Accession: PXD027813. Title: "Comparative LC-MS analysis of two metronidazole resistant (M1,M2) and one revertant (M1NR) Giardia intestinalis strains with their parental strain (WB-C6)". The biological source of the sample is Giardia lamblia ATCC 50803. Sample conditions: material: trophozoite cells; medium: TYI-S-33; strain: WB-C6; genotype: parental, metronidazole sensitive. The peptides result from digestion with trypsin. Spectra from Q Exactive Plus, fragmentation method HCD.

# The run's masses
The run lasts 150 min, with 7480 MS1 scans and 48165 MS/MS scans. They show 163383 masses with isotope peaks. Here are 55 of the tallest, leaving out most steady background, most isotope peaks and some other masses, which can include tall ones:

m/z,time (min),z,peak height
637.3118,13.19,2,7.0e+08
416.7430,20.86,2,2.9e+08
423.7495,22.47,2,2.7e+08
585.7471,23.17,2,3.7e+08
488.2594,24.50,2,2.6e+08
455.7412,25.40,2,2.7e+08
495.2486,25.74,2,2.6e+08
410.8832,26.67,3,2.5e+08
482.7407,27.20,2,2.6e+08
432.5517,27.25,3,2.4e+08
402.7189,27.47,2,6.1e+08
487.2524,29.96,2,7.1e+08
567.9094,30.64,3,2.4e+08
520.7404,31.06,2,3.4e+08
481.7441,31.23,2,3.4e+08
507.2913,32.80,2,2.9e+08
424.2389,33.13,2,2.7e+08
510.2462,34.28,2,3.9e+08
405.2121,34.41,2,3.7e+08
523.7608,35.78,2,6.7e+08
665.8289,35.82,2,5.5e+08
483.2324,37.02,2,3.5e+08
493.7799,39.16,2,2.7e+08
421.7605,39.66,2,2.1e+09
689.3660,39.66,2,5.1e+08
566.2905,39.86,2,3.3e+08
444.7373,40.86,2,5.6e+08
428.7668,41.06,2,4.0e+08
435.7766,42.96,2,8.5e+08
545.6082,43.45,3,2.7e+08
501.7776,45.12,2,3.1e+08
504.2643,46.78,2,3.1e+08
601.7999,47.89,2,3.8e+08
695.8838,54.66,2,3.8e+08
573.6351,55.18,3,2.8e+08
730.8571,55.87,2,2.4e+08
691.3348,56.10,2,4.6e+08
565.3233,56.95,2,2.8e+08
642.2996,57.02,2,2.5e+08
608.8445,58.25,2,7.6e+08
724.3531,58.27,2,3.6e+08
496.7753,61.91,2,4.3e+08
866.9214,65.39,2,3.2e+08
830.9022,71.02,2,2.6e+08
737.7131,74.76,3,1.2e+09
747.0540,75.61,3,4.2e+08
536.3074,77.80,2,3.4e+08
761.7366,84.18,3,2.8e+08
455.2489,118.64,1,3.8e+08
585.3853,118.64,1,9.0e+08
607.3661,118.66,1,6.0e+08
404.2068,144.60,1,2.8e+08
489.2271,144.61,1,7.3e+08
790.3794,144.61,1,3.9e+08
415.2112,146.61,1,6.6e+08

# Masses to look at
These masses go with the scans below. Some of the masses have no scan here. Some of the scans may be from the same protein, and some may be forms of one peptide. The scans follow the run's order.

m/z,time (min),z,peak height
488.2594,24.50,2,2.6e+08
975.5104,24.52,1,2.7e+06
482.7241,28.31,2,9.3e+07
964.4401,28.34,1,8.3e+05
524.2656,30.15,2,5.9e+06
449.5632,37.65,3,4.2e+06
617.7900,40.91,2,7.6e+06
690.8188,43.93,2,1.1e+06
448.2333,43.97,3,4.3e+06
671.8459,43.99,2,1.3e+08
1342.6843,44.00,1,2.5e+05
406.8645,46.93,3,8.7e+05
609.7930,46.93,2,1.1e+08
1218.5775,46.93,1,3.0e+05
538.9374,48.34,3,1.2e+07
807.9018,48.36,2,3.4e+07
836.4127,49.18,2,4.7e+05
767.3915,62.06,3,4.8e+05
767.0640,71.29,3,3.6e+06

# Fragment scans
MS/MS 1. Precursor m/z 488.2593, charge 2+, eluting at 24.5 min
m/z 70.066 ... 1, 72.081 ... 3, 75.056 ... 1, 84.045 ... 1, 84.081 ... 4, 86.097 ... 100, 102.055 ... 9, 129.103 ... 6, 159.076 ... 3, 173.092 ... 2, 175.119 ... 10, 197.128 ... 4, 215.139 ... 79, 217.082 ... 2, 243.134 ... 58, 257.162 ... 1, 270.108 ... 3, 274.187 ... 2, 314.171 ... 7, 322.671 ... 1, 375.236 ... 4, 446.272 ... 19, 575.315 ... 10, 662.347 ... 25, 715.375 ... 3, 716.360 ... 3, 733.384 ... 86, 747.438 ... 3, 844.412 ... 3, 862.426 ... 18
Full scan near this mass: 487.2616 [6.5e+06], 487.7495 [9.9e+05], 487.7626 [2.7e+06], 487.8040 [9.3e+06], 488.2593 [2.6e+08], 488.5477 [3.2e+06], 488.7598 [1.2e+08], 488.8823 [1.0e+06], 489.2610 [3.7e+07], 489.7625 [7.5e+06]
Candidate sequences:
- LEASEATVR (firm, 99%)
Source protein: Axoneme-associated protein GASP-180 (GL50803_0061565, A0A644EY22)
Annotated peaks: immonium L/I 86.10, y7 733.38, a2 215.14, b2 243.13, y6 662.35, y4 446.27, y8 862.43, y1 175.12, y5 575.32, immonium E 102.06, b3 314.17, y3 375.24, y8-18 844.41, AS internal 159.08, y7-18 715.38, immonium V 72.08, y7-17 716.36, y2 274.19, SE internal 217.08, AT internal 173.09, y2-17 257.16, immonium E-18 84.05, y6-18^2+ 322.67

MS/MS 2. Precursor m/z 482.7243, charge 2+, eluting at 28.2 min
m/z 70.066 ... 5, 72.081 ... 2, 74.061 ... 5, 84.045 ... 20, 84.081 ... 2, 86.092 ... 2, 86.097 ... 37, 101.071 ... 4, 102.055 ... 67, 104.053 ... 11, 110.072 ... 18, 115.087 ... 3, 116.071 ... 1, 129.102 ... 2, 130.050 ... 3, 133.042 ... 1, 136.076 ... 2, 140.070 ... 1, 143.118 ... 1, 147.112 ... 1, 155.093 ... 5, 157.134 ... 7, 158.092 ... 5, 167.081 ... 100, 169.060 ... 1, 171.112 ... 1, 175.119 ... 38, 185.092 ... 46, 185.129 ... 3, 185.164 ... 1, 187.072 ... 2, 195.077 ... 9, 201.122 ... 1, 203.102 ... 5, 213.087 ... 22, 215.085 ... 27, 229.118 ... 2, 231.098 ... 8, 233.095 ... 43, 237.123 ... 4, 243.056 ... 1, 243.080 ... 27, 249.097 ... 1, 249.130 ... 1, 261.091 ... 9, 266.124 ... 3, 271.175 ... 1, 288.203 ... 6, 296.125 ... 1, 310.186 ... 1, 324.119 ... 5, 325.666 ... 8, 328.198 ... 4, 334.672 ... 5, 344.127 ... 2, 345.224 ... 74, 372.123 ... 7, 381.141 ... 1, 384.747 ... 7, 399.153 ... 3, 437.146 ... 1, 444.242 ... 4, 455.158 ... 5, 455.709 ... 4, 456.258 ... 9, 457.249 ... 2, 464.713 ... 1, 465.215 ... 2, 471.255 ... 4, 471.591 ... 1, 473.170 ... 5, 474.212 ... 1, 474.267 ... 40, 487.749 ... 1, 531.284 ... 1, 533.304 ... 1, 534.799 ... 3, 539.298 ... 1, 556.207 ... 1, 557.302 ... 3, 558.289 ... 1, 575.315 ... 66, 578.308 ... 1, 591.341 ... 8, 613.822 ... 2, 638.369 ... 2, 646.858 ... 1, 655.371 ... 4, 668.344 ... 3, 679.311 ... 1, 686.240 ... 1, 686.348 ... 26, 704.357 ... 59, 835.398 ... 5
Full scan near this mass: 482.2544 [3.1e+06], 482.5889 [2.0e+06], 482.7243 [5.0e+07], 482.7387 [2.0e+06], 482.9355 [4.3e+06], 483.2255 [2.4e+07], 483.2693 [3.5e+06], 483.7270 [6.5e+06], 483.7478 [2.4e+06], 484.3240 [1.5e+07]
Candidate sequences:
- EMETEGLR (firm, 99%)
Source protein: Axoneme-associated protein GASP-180 (GL50803_0061565, A0A644EY22)
Annotated peaks: y3 345.22, a1 102.06, y5 575.32, y6 704.36, a2 233.10, y4 474.27, y1 175.12, immonium L/I 86.10, b2-18 243.08, y6-18 686.35, ET-18 internal 213.09, immonium E-18 84.05, immonium M 104.05, y4-18 456.26, b2 261.09, ET internal 231.10, b3-18 372.12, y2 288.20, y1-17 158.09, ET-28 internal 203.10, b4-18 473.17, y7 835.40, immonium T 74.06, y3-17 328.20, y5-18 557.30, EG internal 187.07, prec-17^2+ 474.21, GL internal 171.11, y2-17 271.18, EG-18 internal 169.06, y5-17 558.29, GL-28 internal 143.12

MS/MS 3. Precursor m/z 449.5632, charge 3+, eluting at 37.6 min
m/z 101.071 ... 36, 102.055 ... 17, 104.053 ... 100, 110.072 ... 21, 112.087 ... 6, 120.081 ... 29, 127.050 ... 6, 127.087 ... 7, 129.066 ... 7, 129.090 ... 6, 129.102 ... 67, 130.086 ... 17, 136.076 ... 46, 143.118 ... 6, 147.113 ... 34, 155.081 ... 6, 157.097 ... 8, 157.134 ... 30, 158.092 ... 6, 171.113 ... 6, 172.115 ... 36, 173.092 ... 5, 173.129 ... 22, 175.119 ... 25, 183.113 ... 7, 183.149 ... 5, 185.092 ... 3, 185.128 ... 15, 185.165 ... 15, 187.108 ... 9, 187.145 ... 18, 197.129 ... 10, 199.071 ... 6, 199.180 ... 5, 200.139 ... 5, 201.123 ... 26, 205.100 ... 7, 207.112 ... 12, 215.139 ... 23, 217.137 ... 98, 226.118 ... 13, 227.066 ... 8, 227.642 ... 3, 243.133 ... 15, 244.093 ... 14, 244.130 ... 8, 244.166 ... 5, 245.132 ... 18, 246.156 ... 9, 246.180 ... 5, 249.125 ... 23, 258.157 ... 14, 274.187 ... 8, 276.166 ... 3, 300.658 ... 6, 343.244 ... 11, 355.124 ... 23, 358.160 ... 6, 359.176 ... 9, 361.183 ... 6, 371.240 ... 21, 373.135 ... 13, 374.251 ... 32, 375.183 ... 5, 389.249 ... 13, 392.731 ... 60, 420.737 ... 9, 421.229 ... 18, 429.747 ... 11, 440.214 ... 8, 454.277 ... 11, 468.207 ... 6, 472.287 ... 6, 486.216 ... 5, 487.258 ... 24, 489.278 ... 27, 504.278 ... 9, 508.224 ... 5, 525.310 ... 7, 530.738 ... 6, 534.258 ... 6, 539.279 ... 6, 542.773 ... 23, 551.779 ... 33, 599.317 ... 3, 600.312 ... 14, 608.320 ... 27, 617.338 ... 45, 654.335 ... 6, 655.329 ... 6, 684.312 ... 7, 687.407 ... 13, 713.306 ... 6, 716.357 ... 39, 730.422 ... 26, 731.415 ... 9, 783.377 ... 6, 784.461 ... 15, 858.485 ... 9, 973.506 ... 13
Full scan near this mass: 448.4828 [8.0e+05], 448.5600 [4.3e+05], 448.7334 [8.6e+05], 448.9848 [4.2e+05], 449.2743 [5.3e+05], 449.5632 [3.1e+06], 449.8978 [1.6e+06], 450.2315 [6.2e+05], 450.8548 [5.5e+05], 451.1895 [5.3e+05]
Candidate sequences:
- MLEDQLQDARK (firm, 99%)
Source protein: Axoneme-associated protein GASP-180 (GL50803_0061565, A0A644EY22)
Annotated peaks: immonium M 104.05, a2 217.14, y1-18 129.10, y5 617.34, immonium Q 101.07, y1 147.11, y9^2+ 551.78, y3 374.25, y4 489.28, y10^2+ 608.32, y6 730.42, y8^2+ 487.26, y9-18^2+ 542.77, EDQ-18 internal 355.12, y7-17^2+ 421.23, b2 245.13, y1-17 130.09, immonium E 102.06, y5-17 600.31, y8 973.51, EDQ internal 373.14, y7^2+ 429.75, y7 858.49, y7-18^2+ 420.74, LED internal 358.16, y5-17^2+ 300.66, immonium R-17 112.09

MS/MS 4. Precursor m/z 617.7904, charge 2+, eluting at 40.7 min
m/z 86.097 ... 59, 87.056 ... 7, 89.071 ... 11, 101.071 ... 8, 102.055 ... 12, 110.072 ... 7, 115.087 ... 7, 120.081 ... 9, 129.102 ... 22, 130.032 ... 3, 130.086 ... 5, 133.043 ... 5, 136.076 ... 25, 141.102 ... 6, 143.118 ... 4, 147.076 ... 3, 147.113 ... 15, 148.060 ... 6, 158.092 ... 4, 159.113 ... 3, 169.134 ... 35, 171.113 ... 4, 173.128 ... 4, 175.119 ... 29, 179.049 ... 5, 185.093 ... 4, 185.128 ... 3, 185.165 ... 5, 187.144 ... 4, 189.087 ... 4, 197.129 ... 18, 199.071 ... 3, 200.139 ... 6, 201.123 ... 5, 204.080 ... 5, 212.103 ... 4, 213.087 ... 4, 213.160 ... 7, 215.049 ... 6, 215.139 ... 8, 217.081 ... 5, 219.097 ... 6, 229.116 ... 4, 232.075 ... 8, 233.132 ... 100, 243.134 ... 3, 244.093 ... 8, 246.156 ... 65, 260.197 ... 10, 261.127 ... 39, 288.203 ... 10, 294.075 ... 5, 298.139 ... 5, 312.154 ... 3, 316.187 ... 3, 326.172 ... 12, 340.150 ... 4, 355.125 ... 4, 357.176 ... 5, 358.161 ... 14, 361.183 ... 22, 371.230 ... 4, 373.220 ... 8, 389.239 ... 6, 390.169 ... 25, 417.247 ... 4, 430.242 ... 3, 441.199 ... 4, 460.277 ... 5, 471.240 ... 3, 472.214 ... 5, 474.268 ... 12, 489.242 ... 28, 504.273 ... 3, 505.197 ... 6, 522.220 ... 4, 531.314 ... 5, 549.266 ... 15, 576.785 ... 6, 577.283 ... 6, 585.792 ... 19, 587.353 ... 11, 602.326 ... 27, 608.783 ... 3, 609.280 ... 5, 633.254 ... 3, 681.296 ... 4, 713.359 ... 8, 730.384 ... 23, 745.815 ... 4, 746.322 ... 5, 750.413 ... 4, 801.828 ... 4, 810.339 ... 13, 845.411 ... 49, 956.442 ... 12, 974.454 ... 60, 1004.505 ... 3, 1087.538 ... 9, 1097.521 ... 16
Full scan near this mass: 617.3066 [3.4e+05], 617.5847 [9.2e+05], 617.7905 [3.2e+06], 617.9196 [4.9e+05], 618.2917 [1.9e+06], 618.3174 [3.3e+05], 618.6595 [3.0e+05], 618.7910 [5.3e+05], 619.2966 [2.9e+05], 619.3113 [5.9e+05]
Candidate sequences:
- M[Oxidation]LEDQLQDAR (firm, 99%)
Source protein: Axoneme-associated protein GASP-180 (GL50803_0061565, A0A644EY22)
Annotated peaks: a2 233.13, y2 246.16, y8 974.45, immonium L/I 86.10, y7 845.41, b2 261.13, y1 175.12, y4 489.24, y5 602.33, b3 390.17, y6 730.38, y3 361.18, prec-64^2+ 585.79, b2-64 197.13, LED internal 358.16, immonium E 102.06, b3-64 326.17, y8-18 956.44, y9 1087.54, immonium Q 101.07, LE-28 internal 215.14, y6-17 713.36, DQ internal 244.09, b4 505.20, prec-17^2+ 609.28, DQL internal 357.18, y4-17 472.21, b4-64 441.20, LED-18 internal 340.15, y1-17 158.09, b5 633.25, LE internal 243.13, prec-18^2+ 608.78

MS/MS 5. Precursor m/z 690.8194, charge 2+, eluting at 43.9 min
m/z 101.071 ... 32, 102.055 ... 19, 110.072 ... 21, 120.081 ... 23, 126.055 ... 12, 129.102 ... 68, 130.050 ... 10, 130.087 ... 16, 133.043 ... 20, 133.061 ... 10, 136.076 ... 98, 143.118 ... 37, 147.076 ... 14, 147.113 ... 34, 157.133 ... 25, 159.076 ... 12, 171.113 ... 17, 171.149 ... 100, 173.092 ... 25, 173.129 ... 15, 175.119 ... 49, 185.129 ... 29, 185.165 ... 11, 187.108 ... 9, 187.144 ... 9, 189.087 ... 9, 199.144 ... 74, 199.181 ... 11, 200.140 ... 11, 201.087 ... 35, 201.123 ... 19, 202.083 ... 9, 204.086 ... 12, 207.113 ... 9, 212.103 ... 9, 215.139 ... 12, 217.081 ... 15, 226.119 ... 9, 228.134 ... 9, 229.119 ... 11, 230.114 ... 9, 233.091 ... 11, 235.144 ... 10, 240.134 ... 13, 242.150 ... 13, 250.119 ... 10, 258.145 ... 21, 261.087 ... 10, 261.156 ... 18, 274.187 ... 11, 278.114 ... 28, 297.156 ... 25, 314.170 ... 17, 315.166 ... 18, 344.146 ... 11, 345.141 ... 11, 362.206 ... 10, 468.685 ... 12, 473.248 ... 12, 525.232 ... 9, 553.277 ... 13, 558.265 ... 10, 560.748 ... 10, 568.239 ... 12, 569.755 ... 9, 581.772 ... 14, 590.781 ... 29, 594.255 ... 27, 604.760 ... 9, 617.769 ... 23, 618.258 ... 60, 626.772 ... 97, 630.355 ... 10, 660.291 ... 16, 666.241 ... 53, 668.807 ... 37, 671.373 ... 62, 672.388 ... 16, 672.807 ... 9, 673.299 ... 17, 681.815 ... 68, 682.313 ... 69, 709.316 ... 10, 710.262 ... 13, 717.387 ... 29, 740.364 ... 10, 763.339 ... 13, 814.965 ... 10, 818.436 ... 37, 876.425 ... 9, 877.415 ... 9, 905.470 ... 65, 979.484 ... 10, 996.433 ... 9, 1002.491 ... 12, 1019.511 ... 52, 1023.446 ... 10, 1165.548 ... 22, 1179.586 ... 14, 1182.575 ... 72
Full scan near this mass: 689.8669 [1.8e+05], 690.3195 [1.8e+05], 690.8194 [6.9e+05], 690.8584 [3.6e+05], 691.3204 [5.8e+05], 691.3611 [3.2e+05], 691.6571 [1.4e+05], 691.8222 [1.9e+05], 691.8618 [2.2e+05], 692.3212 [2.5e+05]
Candidate sequences:
- AELATADPELANK with a calcium ion in place of two protons (+37.947 Da); the site is not settled (fair, 75%)
Source protein: Axoneme-associated protein GASP-180 (GL50803_0061565, A0A644EY22), if the peptide is right
Annotated peaks: prec-17^2+ 682.31, prec-18^2+ 681.82, y1-18 129.10, y6 671.37, b2 201.09, y1 147.11, y11^2+ 590.78, a2 173.09, immonium E 102.06, y2 261.16, y3-17 315.17, b3 314.17, y1-17 130.09, y11-18^2+ 581.77, b7 710.26, y10-18^2+ 525.23, y9 996.43

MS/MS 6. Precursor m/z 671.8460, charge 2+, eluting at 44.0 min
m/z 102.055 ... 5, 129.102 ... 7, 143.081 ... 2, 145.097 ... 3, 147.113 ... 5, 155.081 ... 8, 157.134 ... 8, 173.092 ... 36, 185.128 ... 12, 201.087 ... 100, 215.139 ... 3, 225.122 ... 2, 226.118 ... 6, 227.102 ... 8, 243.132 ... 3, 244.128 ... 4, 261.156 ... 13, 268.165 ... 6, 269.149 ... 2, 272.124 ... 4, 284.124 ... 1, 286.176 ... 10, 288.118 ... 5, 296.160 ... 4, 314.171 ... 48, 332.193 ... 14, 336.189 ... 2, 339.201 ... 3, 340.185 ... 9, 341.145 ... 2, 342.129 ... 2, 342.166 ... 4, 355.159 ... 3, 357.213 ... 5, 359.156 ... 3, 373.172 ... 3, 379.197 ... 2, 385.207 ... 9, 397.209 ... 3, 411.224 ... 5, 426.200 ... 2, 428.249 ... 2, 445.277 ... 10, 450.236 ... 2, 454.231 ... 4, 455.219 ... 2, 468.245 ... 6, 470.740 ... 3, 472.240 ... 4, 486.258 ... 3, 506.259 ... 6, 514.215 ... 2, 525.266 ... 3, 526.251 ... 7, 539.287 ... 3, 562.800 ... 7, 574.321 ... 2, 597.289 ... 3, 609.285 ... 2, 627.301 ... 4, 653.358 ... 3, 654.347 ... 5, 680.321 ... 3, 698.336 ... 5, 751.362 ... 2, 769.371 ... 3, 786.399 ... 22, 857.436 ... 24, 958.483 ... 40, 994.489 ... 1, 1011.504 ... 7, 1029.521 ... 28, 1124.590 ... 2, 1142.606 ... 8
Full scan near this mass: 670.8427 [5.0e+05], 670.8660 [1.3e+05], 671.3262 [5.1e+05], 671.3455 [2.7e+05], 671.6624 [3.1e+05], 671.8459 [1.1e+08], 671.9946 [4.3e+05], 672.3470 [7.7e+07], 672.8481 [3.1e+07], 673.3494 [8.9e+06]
Candidate sequences:
- AELATADPELANK (firm, 99%)
Source protein: Axoneme-associated protein GASP-180 (GL50803_0061565, A0A644EY22)
Annotated peaks: b2 201.09, b3 314.17, y9 958.48, a2 173.09, y10 1029.52, y8 857.44, y7 786.40, y3 332.19, y2 261.16, LA internal 185.13, y4 445.28, a3 286.18, b4 385.21, PEL internal 340.19, y11 1142.61, LA-28 internal 157.13, PE internal 227.10, y11-18^2+ 562.80, y1-18 129.10, b10 1011.50, y10-18^2+ 506.26, b5-18 468.25, a4 357.21, y6-17 654.35, immonium E 102.06, TAD internal 288.12, PELA internal 411.22, y1 147.11, y2-17 244.13, b3-18 296.16, b5 486.26, ATAD internal 359.16, b8 769.37, y9-18^2+ 470.74, EL-28 internal 215.14, b6-18 539.29, EL internal 243.13, PELAN internal 525.27, y6-18 653.36, DPE internal 342.13, b8-18 751.36, y6^2+ 336.19, y5 574.32, y4-17 428.25, y11-18 1124.59, EL-18 internal 225.12, ADP internal 284.12

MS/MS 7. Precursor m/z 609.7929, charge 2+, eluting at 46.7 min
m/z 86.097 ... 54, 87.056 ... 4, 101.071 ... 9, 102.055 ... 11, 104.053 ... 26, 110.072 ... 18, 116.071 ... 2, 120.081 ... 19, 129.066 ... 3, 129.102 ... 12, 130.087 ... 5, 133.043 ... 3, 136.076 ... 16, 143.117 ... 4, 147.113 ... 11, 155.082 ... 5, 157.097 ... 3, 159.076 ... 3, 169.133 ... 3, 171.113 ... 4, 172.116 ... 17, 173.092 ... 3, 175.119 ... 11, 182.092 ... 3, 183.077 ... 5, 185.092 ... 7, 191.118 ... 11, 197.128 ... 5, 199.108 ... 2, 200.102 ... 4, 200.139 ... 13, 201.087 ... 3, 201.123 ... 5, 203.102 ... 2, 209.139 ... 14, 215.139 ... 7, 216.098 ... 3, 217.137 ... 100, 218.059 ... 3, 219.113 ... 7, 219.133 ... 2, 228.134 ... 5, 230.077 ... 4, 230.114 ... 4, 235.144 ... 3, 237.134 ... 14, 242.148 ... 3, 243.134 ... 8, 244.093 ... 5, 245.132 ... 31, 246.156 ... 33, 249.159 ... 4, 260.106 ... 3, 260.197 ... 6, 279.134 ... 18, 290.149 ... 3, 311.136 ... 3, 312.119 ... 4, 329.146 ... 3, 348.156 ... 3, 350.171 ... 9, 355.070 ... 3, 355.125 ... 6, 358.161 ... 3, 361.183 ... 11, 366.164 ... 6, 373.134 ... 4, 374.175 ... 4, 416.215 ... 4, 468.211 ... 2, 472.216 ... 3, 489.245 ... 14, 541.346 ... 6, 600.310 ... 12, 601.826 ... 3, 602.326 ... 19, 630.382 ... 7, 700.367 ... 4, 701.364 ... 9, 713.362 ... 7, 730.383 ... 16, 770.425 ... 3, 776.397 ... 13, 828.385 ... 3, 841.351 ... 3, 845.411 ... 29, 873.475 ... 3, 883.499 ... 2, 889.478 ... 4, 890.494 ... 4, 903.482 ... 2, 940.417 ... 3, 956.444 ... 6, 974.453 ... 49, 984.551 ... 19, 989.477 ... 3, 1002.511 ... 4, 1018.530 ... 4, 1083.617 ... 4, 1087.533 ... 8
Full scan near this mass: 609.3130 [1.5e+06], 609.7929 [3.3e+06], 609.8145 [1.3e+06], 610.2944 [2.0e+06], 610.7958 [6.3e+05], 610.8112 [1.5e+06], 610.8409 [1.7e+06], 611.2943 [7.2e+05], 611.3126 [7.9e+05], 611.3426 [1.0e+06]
Relative to scan 4, this peptide measures about 15.99 Da lighter. Recurring here: scan 4's y2, y3, y4, y5, y6, y7, y8 and y9. Moved by the same mass: that scan's b2 to 245.13, b3 to 374.18.
Candidate sequences:
- MLEDQLQDAR (firm, 99%)
Source protein: Axoneme-associated protein GASP-180 (GL50803_0061565, A0A644EY22)
Annotated peaks: a2 217.14, immonium L/I 86.10, y8 974.45, y2 246.16, b2 245.13, y7 845.41, immonium M 104.05, y5 602.33, y6 730.38, y4 489.25, immonium E 102.06, y1 175.12, y3 361.18, immonium Q 101.07, LE internal 243.13, y9 1087.53, LE-28 internal 215.14, y6-17 713.36, EDQ-18 internal 355.13, y8-18 956.44, DQ internal 244.09, b3 374.18, EDQ internal 373.13, QL internal 242.15, y7-17 828.39, LED internal 358.16, y4-17 472.22, DQ-28 internal 216.10

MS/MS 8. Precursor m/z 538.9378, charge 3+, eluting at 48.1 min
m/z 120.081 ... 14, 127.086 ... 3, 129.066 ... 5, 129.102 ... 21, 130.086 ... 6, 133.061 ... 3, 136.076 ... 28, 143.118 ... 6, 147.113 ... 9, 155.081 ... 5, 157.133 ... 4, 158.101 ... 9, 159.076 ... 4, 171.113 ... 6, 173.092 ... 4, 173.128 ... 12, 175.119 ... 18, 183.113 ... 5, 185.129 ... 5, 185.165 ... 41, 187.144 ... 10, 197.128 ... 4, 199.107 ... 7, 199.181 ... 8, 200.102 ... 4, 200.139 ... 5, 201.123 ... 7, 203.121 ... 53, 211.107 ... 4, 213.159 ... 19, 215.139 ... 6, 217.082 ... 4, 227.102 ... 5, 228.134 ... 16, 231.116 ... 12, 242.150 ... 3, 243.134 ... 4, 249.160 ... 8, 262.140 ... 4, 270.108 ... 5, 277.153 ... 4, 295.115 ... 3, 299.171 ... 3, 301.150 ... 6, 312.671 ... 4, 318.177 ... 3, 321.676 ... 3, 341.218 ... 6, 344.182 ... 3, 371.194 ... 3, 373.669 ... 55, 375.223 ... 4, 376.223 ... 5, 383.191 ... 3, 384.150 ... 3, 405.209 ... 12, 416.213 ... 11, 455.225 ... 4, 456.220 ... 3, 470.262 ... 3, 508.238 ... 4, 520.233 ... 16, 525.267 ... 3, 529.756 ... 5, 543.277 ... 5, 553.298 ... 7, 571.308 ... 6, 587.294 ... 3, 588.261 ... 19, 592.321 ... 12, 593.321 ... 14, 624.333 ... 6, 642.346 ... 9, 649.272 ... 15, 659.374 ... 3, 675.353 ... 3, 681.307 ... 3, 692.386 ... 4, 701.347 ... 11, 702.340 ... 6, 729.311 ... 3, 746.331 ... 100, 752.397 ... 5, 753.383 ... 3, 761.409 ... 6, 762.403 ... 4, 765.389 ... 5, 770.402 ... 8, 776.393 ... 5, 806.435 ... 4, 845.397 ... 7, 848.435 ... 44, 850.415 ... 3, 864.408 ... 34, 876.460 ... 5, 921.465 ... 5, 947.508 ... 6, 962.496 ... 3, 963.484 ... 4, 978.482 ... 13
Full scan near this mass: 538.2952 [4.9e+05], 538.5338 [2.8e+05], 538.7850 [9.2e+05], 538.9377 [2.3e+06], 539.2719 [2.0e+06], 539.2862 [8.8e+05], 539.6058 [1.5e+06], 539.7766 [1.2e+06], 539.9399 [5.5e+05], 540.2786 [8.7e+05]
Candidate sequences:
- VQLETAQVPEDTER (firm, 99%)
Source protein: Axoneme-associated protein GASP-180 (GL50803_0061565, A0A644EY22)
Annotated peaks: y6 746.33, y6^2+ 373.67, y1 175.12, b2 228.13, y4 520.23, y5 649.27, y3 405.21, b6 642.35, b7 770.40, y7 845.40, b5-18 553.30, b3 341.22, b5 571.31, TAQ internal 301.15, b6-18 624.33, a2 200.14, b7-18 752.40, b2-17 211.11, b4 470.26, LET internal 344.18, QLE internal 371.19, b7-17 753.38, AQV internal 299.17, y6-17 729.31
Likely co-fragmented peptide: LVYLGDGPDK, 2+, precursor 538.79. Ions: y1 147.11, b2 213.16, y2 262.14, b3 376.22, y4 416.21, y6 588.26, y7 701.35, y8 864.41

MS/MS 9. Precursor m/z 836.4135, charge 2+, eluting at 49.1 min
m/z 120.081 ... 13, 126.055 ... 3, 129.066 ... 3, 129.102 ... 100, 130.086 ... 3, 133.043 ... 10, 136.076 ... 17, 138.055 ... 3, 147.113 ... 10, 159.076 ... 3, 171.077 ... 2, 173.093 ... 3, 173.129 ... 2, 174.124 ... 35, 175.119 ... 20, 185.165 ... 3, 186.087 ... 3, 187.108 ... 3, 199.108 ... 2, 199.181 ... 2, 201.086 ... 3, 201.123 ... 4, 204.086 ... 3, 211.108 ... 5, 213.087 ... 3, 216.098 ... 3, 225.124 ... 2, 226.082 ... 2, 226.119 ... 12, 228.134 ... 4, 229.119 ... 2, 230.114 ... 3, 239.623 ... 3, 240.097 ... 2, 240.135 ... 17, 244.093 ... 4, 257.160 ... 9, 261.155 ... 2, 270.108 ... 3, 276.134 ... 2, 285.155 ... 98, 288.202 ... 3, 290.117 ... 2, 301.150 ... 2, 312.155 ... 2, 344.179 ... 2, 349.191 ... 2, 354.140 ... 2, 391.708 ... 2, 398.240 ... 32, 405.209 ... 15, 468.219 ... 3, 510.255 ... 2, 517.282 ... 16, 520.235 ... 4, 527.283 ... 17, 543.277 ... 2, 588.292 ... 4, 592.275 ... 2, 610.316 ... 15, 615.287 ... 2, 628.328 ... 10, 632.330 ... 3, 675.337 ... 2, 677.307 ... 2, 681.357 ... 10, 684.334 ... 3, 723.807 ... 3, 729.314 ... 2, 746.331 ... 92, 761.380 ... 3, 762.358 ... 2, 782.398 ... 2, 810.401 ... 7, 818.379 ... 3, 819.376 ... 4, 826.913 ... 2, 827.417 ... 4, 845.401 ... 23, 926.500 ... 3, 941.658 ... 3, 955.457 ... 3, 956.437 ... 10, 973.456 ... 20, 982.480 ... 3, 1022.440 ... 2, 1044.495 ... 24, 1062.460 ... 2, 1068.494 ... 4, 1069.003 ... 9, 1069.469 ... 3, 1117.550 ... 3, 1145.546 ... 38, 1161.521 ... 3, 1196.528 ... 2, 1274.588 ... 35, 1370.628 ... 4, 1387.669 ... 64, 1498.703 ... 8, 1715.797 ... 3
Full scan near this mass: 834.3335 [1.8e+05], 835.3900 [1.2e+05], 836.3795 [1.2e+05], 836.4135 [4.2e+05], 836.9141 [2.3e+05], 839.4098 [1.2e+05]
Relative to scan 8, this peptide measures about 57.02 Da heavier. Recurring here: scan 8's y1, y3, y4, y6 and y7. Shifted by that mass: scan 8's b2 to 285.16, b3 to 398.24, b4 to 527.28, b5 to 628.33, b7 to 827.42.
Candidate sequences:
- [Carbamidomethyl]-VQLETAQVPEDTER (fair, 70%)
Source protein: Axoneme-associated protein GASP-180 (GL50803_0061565, A0A644EY22), if the peptide is right
Annotated peaks: a1 129.10, b2 285.16, y6 746.33, y12 1387.67, y10 1145.55, y11 1274.59, b3 398.24, y9 1044.50, y7 845.40, y1 175.12, y8 973.46, b4 527.28, b5-18 610.32, y3 405.21, y8-17 956.44, b5 628.33, b6-18 681.36, a2 257.16, y13-17 1498.70, b7-17 810.40, QV internal 228.13, b7 827.42, y4 520.24, y12-17 1370.63, TA internal 173.09, y8-18 955.46, b8 926.50, LET internal 344.18, b4-17 510.26, TAQ internal 301.15

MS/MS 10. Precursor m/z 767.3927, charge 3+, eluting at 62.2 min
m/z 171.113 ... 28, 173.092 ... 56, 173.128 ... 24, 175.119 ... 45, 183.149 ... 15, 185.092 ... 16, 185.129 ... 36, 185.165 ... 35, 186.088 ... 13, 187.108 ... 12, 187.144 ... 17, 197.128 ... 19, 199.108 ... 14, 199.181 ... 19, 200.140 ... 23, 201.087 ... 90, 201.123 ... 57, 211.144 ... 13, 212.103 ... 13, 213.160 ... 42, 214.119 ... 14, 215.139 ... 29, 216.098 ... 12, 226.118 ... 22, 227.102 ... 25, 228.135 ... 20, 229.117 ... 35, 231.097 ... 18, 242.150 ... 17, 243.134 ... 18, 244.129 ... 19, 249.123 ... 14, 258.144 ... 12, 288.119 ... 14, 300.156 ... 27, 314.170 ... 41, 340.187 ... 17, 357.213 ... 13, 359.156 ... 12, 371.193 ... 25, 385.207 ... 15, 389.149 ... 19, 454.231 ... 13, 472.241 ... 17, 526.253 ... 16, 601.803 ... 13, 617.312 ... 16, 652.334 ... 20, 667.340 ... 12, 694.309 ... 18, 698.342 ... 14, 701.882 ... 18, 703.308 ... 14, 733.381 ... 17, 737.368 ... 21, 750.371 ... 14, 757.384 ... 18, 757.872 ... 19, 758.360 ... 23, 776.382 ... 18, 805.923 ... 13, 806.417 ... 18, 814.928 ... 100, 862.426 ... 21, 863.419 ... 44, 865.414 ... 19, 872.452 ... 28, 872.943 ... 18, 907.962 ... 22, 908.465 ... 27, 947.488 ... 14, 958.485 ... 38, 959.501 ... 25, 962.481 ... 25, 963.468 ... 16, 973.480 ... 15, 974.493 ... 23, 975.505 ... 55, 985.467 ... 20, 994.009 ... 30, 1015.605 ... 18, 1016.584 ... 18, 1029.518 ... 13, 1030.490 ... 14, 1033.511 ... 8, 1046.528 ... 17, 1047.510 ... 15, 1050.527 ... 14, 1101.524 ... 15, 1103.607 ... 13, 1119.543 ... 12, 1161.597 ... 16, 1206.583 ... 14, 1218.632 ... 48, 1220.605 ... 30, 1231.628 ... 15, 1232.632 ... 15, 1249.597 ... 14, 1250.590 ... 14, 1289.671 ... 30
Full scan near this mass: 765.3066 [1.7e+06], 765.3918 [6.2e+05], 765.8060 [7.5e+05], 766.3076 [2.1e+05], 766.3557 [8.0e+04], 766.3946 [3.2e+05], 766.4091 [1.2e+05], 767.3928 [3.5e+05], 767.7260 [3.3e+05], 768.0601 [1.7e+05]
Compared with scan 6, the neutral mass is about 957.48 Da heavier. Recurring here: scan 6's b2, b3 and b4. Moved by the same mass, divided by the ion's charge: scan 6's y2 to 1218.63 (y11 here), y3 to 1289.67 (y12 here), y6^2+ to 814.93 (y15^2+ here).
Candidate sequences:
- AELATADPELAN[Deamidated]KLEASEATVR (firm, 99%)
Source protein: Axoneme-associated protein GASP-180 (GL50803_0061565, A0A644EY22)
Annotated peaks: y15^2+ 814.93, b2 201.09, a2 173.09, y9 975.51, y11 1218.63, y1 175.12, b17^2+ 863.42, b3 314.17, y18^2+ 958.49, y12 1289.67, y19^2+ 994.01, y16^2+ 872.45, LAN[Deamidated] internal 300.16, y17^2+ 13C 908.47, ATA-18 internal 226.12, y17^2+ 907.96, y8 862.43, ATA internal 244.13, y15-17^2+ 806.42, y14-18^2+ 757.38, y13^2+ 701.88, y7 733.38, PEL internal 340.19, b19^2+ 963.47, PELAN[Deamidated] internal 526.25, b4 385.21, TAD internal 288.12, y20^2+ 1050.53, y10 1103.61, a4 357.21, y15-18^2+ 805.92, ATAD internal 359.16

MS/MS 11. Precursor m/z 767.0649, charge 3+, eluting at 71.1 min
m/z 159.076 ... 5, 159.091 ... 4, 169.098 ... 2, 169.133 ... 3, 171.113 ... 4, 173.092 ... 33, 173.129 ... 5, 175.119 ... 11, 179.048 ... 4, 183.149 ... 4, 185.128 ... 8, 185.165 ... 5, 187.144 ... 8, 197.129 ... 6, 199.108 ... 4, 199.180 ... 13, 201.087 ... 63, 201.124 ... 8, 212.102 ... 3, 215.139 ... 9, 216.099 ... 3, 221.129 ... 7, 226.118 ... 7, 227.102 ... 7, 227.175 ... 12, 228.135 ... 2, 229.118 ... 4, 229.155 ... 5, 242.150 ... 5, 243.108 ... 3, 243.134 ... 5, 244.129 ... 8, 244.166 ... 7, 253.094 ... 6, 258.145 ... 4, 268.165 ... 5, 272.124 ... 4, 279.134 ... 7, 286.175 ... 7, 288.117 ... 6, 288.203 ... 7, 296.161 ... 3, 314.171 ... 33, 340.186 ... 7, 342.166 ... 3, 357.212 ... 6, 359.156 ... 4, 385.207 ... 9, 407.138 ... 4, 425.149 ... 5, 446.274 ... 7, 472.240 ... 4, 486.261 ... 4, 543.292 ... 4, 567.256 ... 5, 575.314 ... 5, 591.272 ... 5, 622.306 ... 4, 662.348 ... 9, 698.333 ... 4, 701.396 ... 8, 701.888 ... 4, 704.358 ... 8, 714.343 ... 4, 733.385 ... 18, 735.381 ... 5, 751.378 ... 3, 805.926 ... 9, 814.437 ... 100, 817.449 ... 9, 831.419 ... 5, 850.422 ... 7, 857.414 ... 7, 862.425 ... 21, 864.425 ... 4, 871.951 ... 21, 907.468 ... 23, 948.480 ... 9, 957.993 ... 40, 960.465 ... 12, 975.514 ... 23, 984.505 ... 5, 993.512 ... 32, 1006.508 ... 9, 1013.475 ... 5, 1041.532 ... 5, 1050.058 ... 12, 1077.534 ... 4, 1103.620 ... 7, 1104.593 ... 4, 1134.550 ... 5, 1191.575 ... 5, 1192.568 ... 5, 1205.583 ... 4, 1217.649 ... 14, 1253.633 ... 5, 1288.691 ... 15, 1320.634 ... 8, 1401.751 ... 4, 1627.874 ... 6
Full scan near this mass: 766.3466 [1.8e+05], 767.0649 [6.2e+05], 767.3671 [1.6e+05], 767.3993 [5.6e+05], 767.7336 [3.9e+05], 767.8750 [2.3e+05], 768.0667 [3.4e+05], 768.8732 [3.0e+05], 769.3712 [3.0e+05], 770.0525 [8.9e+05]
Compared with scan 10, this peptide measures about 0.98 Da lighter. Shared peaks include that scan's b2, b3, b4, y1, y7, y8 and y9. Moved by the same mass, divided by the ion's charge: that scan's y11 to 1217.65, y12 to 1288.69, y13^2+ to 701.40, y15^2+ to 814.44, y16^2+ to 871.95.
Candidate sequences:
- AELATADPELANKLEASEATVR (firm, 99%)
Source protein: Axoneme-associated protein GASP-180 (GL50803_0061565, A0A644EY22)
Annotated peaks: y15^2+ 814.44, b2 201.09, y18^2+ 957.99, b3 314.17, a2 173.09, y19^2+ 993.51, y9 975.51, y17^2+ 907.47, y16^2+ 871.95, y8 862.43, y7 733.39, y12 1288.69, y11 1217.65, y20^2+ 1050.06, y1 175.12, EL-28 internal 215.14, y6 662.35, b4 385.21, y15-17^2+ 805.93, LA internal 185.13, ATA internal 244.13, TV internal 201.12, y13^2+ 701.40, a3 286.18, PE internal 227.10, y4 446.27, PEL internal 340.19, ATA-18 internal 226.12, a4 357.21, y15 1627.87, TAD internal 288.12, y5 575.31, TV-28 internal 173.13, EL internal 243.13, y20-17^2+ 1041.53, AS internal 159.08, y19-18^2+ 984.51, ATAD internal 359.16, PE-28 internal 199.11, b5 486.26, b3-18 296.16

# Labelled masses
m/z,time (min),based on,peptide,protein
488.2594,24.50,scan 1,LEASEATVR,Axoneme-associated protein GASP-180 (A0A644EY22)
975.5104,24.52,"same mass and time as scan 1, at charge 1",LEASEATVR,Axoneme-associated protein GASP-180 (A0A644EY22)
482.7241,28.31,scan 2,EMETEGLR,Axoneme-associated protein GASP-180 (A0A644EY22)
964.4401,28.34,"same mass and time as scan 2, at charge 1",EMETEGLR,Axoneme-associated protein GASP-180 (A0A644EY22)
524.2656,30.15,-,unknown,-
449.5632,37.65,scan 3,MLEDQLQDARK,Axoneme-associated protein GASP-180 (A0A644EY22)
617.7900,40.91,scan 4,M[Oxidation]LEDQLQDAR,Axoneme-associated protein GASP-180 (A0A644EY22)
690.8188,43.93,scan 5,AELATADPELANK with a calcium ion in place of two protons (+37.947 Da) (unlocalised) (uncertain),"Axoneme-associated protein GASP-180 (A0A644EY22), if the peptide is right"
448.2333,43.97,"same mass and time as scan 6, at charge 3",AELATADPELANK,Axoneme-associated protein GASP-180 (A0A644EY22)
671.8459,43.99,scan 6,AELATADPELANK,Axoneme-associated protein GASP-180 (A0A644EY22)
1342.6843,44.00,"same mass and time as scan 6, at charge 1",AELATADPELANK,Axoneme-associated protein GASP-180 (A0A644EY22)
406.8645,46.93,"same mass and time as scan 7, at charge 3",MLEDQLQDAR,Axoneme-associated protein GASP-180 (A0A644EY22)
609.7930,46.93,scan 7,MLEDQLQDAR,Axoneme-associated protein GASP-180 (A0A644EY22)
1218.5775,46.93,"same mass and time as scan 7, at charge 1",MLEDQLQDAR,Axoneme-associated protein GASP-180 (A0A644EY22)
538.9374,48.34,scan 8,VQLETAQVPEDTER,Axoneme-associated protein GASP-180 (A0A644EY22)
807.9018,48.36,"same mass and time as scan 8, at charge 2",VQLETAQVPEDTER,Axoneme-associated protein GASP-180 (A0A644EY22)
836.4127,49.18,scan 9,[Carbamidomethyl]-VQLETAQVPEDTER (uncertain),"Axoneme-associated protein GASP-180 (A0A644EY22), if the peptide is right"
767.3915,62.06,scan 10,AELATADPELAN[Deamidated]KLEASEATVR,Axoneme-associated protein GASP-180 (A0A644EY22)
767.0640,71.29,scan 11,AELATADPELANKLEASEATVR,Axoneme-associated protein GASP-180 (A0A644EY22)

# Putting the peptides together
- Scans 1, 2, 3, 4, 6, 7, 8, 10 and 11: 7 peptides of Axoneme-associated protein GASP-180 (GL50803_0061565, A0A644EY22). These scans cover residues 1214-1227, 1230-1240 and 1253-1282 of its 1627 residues. Scans 5 and 9 may belong here too.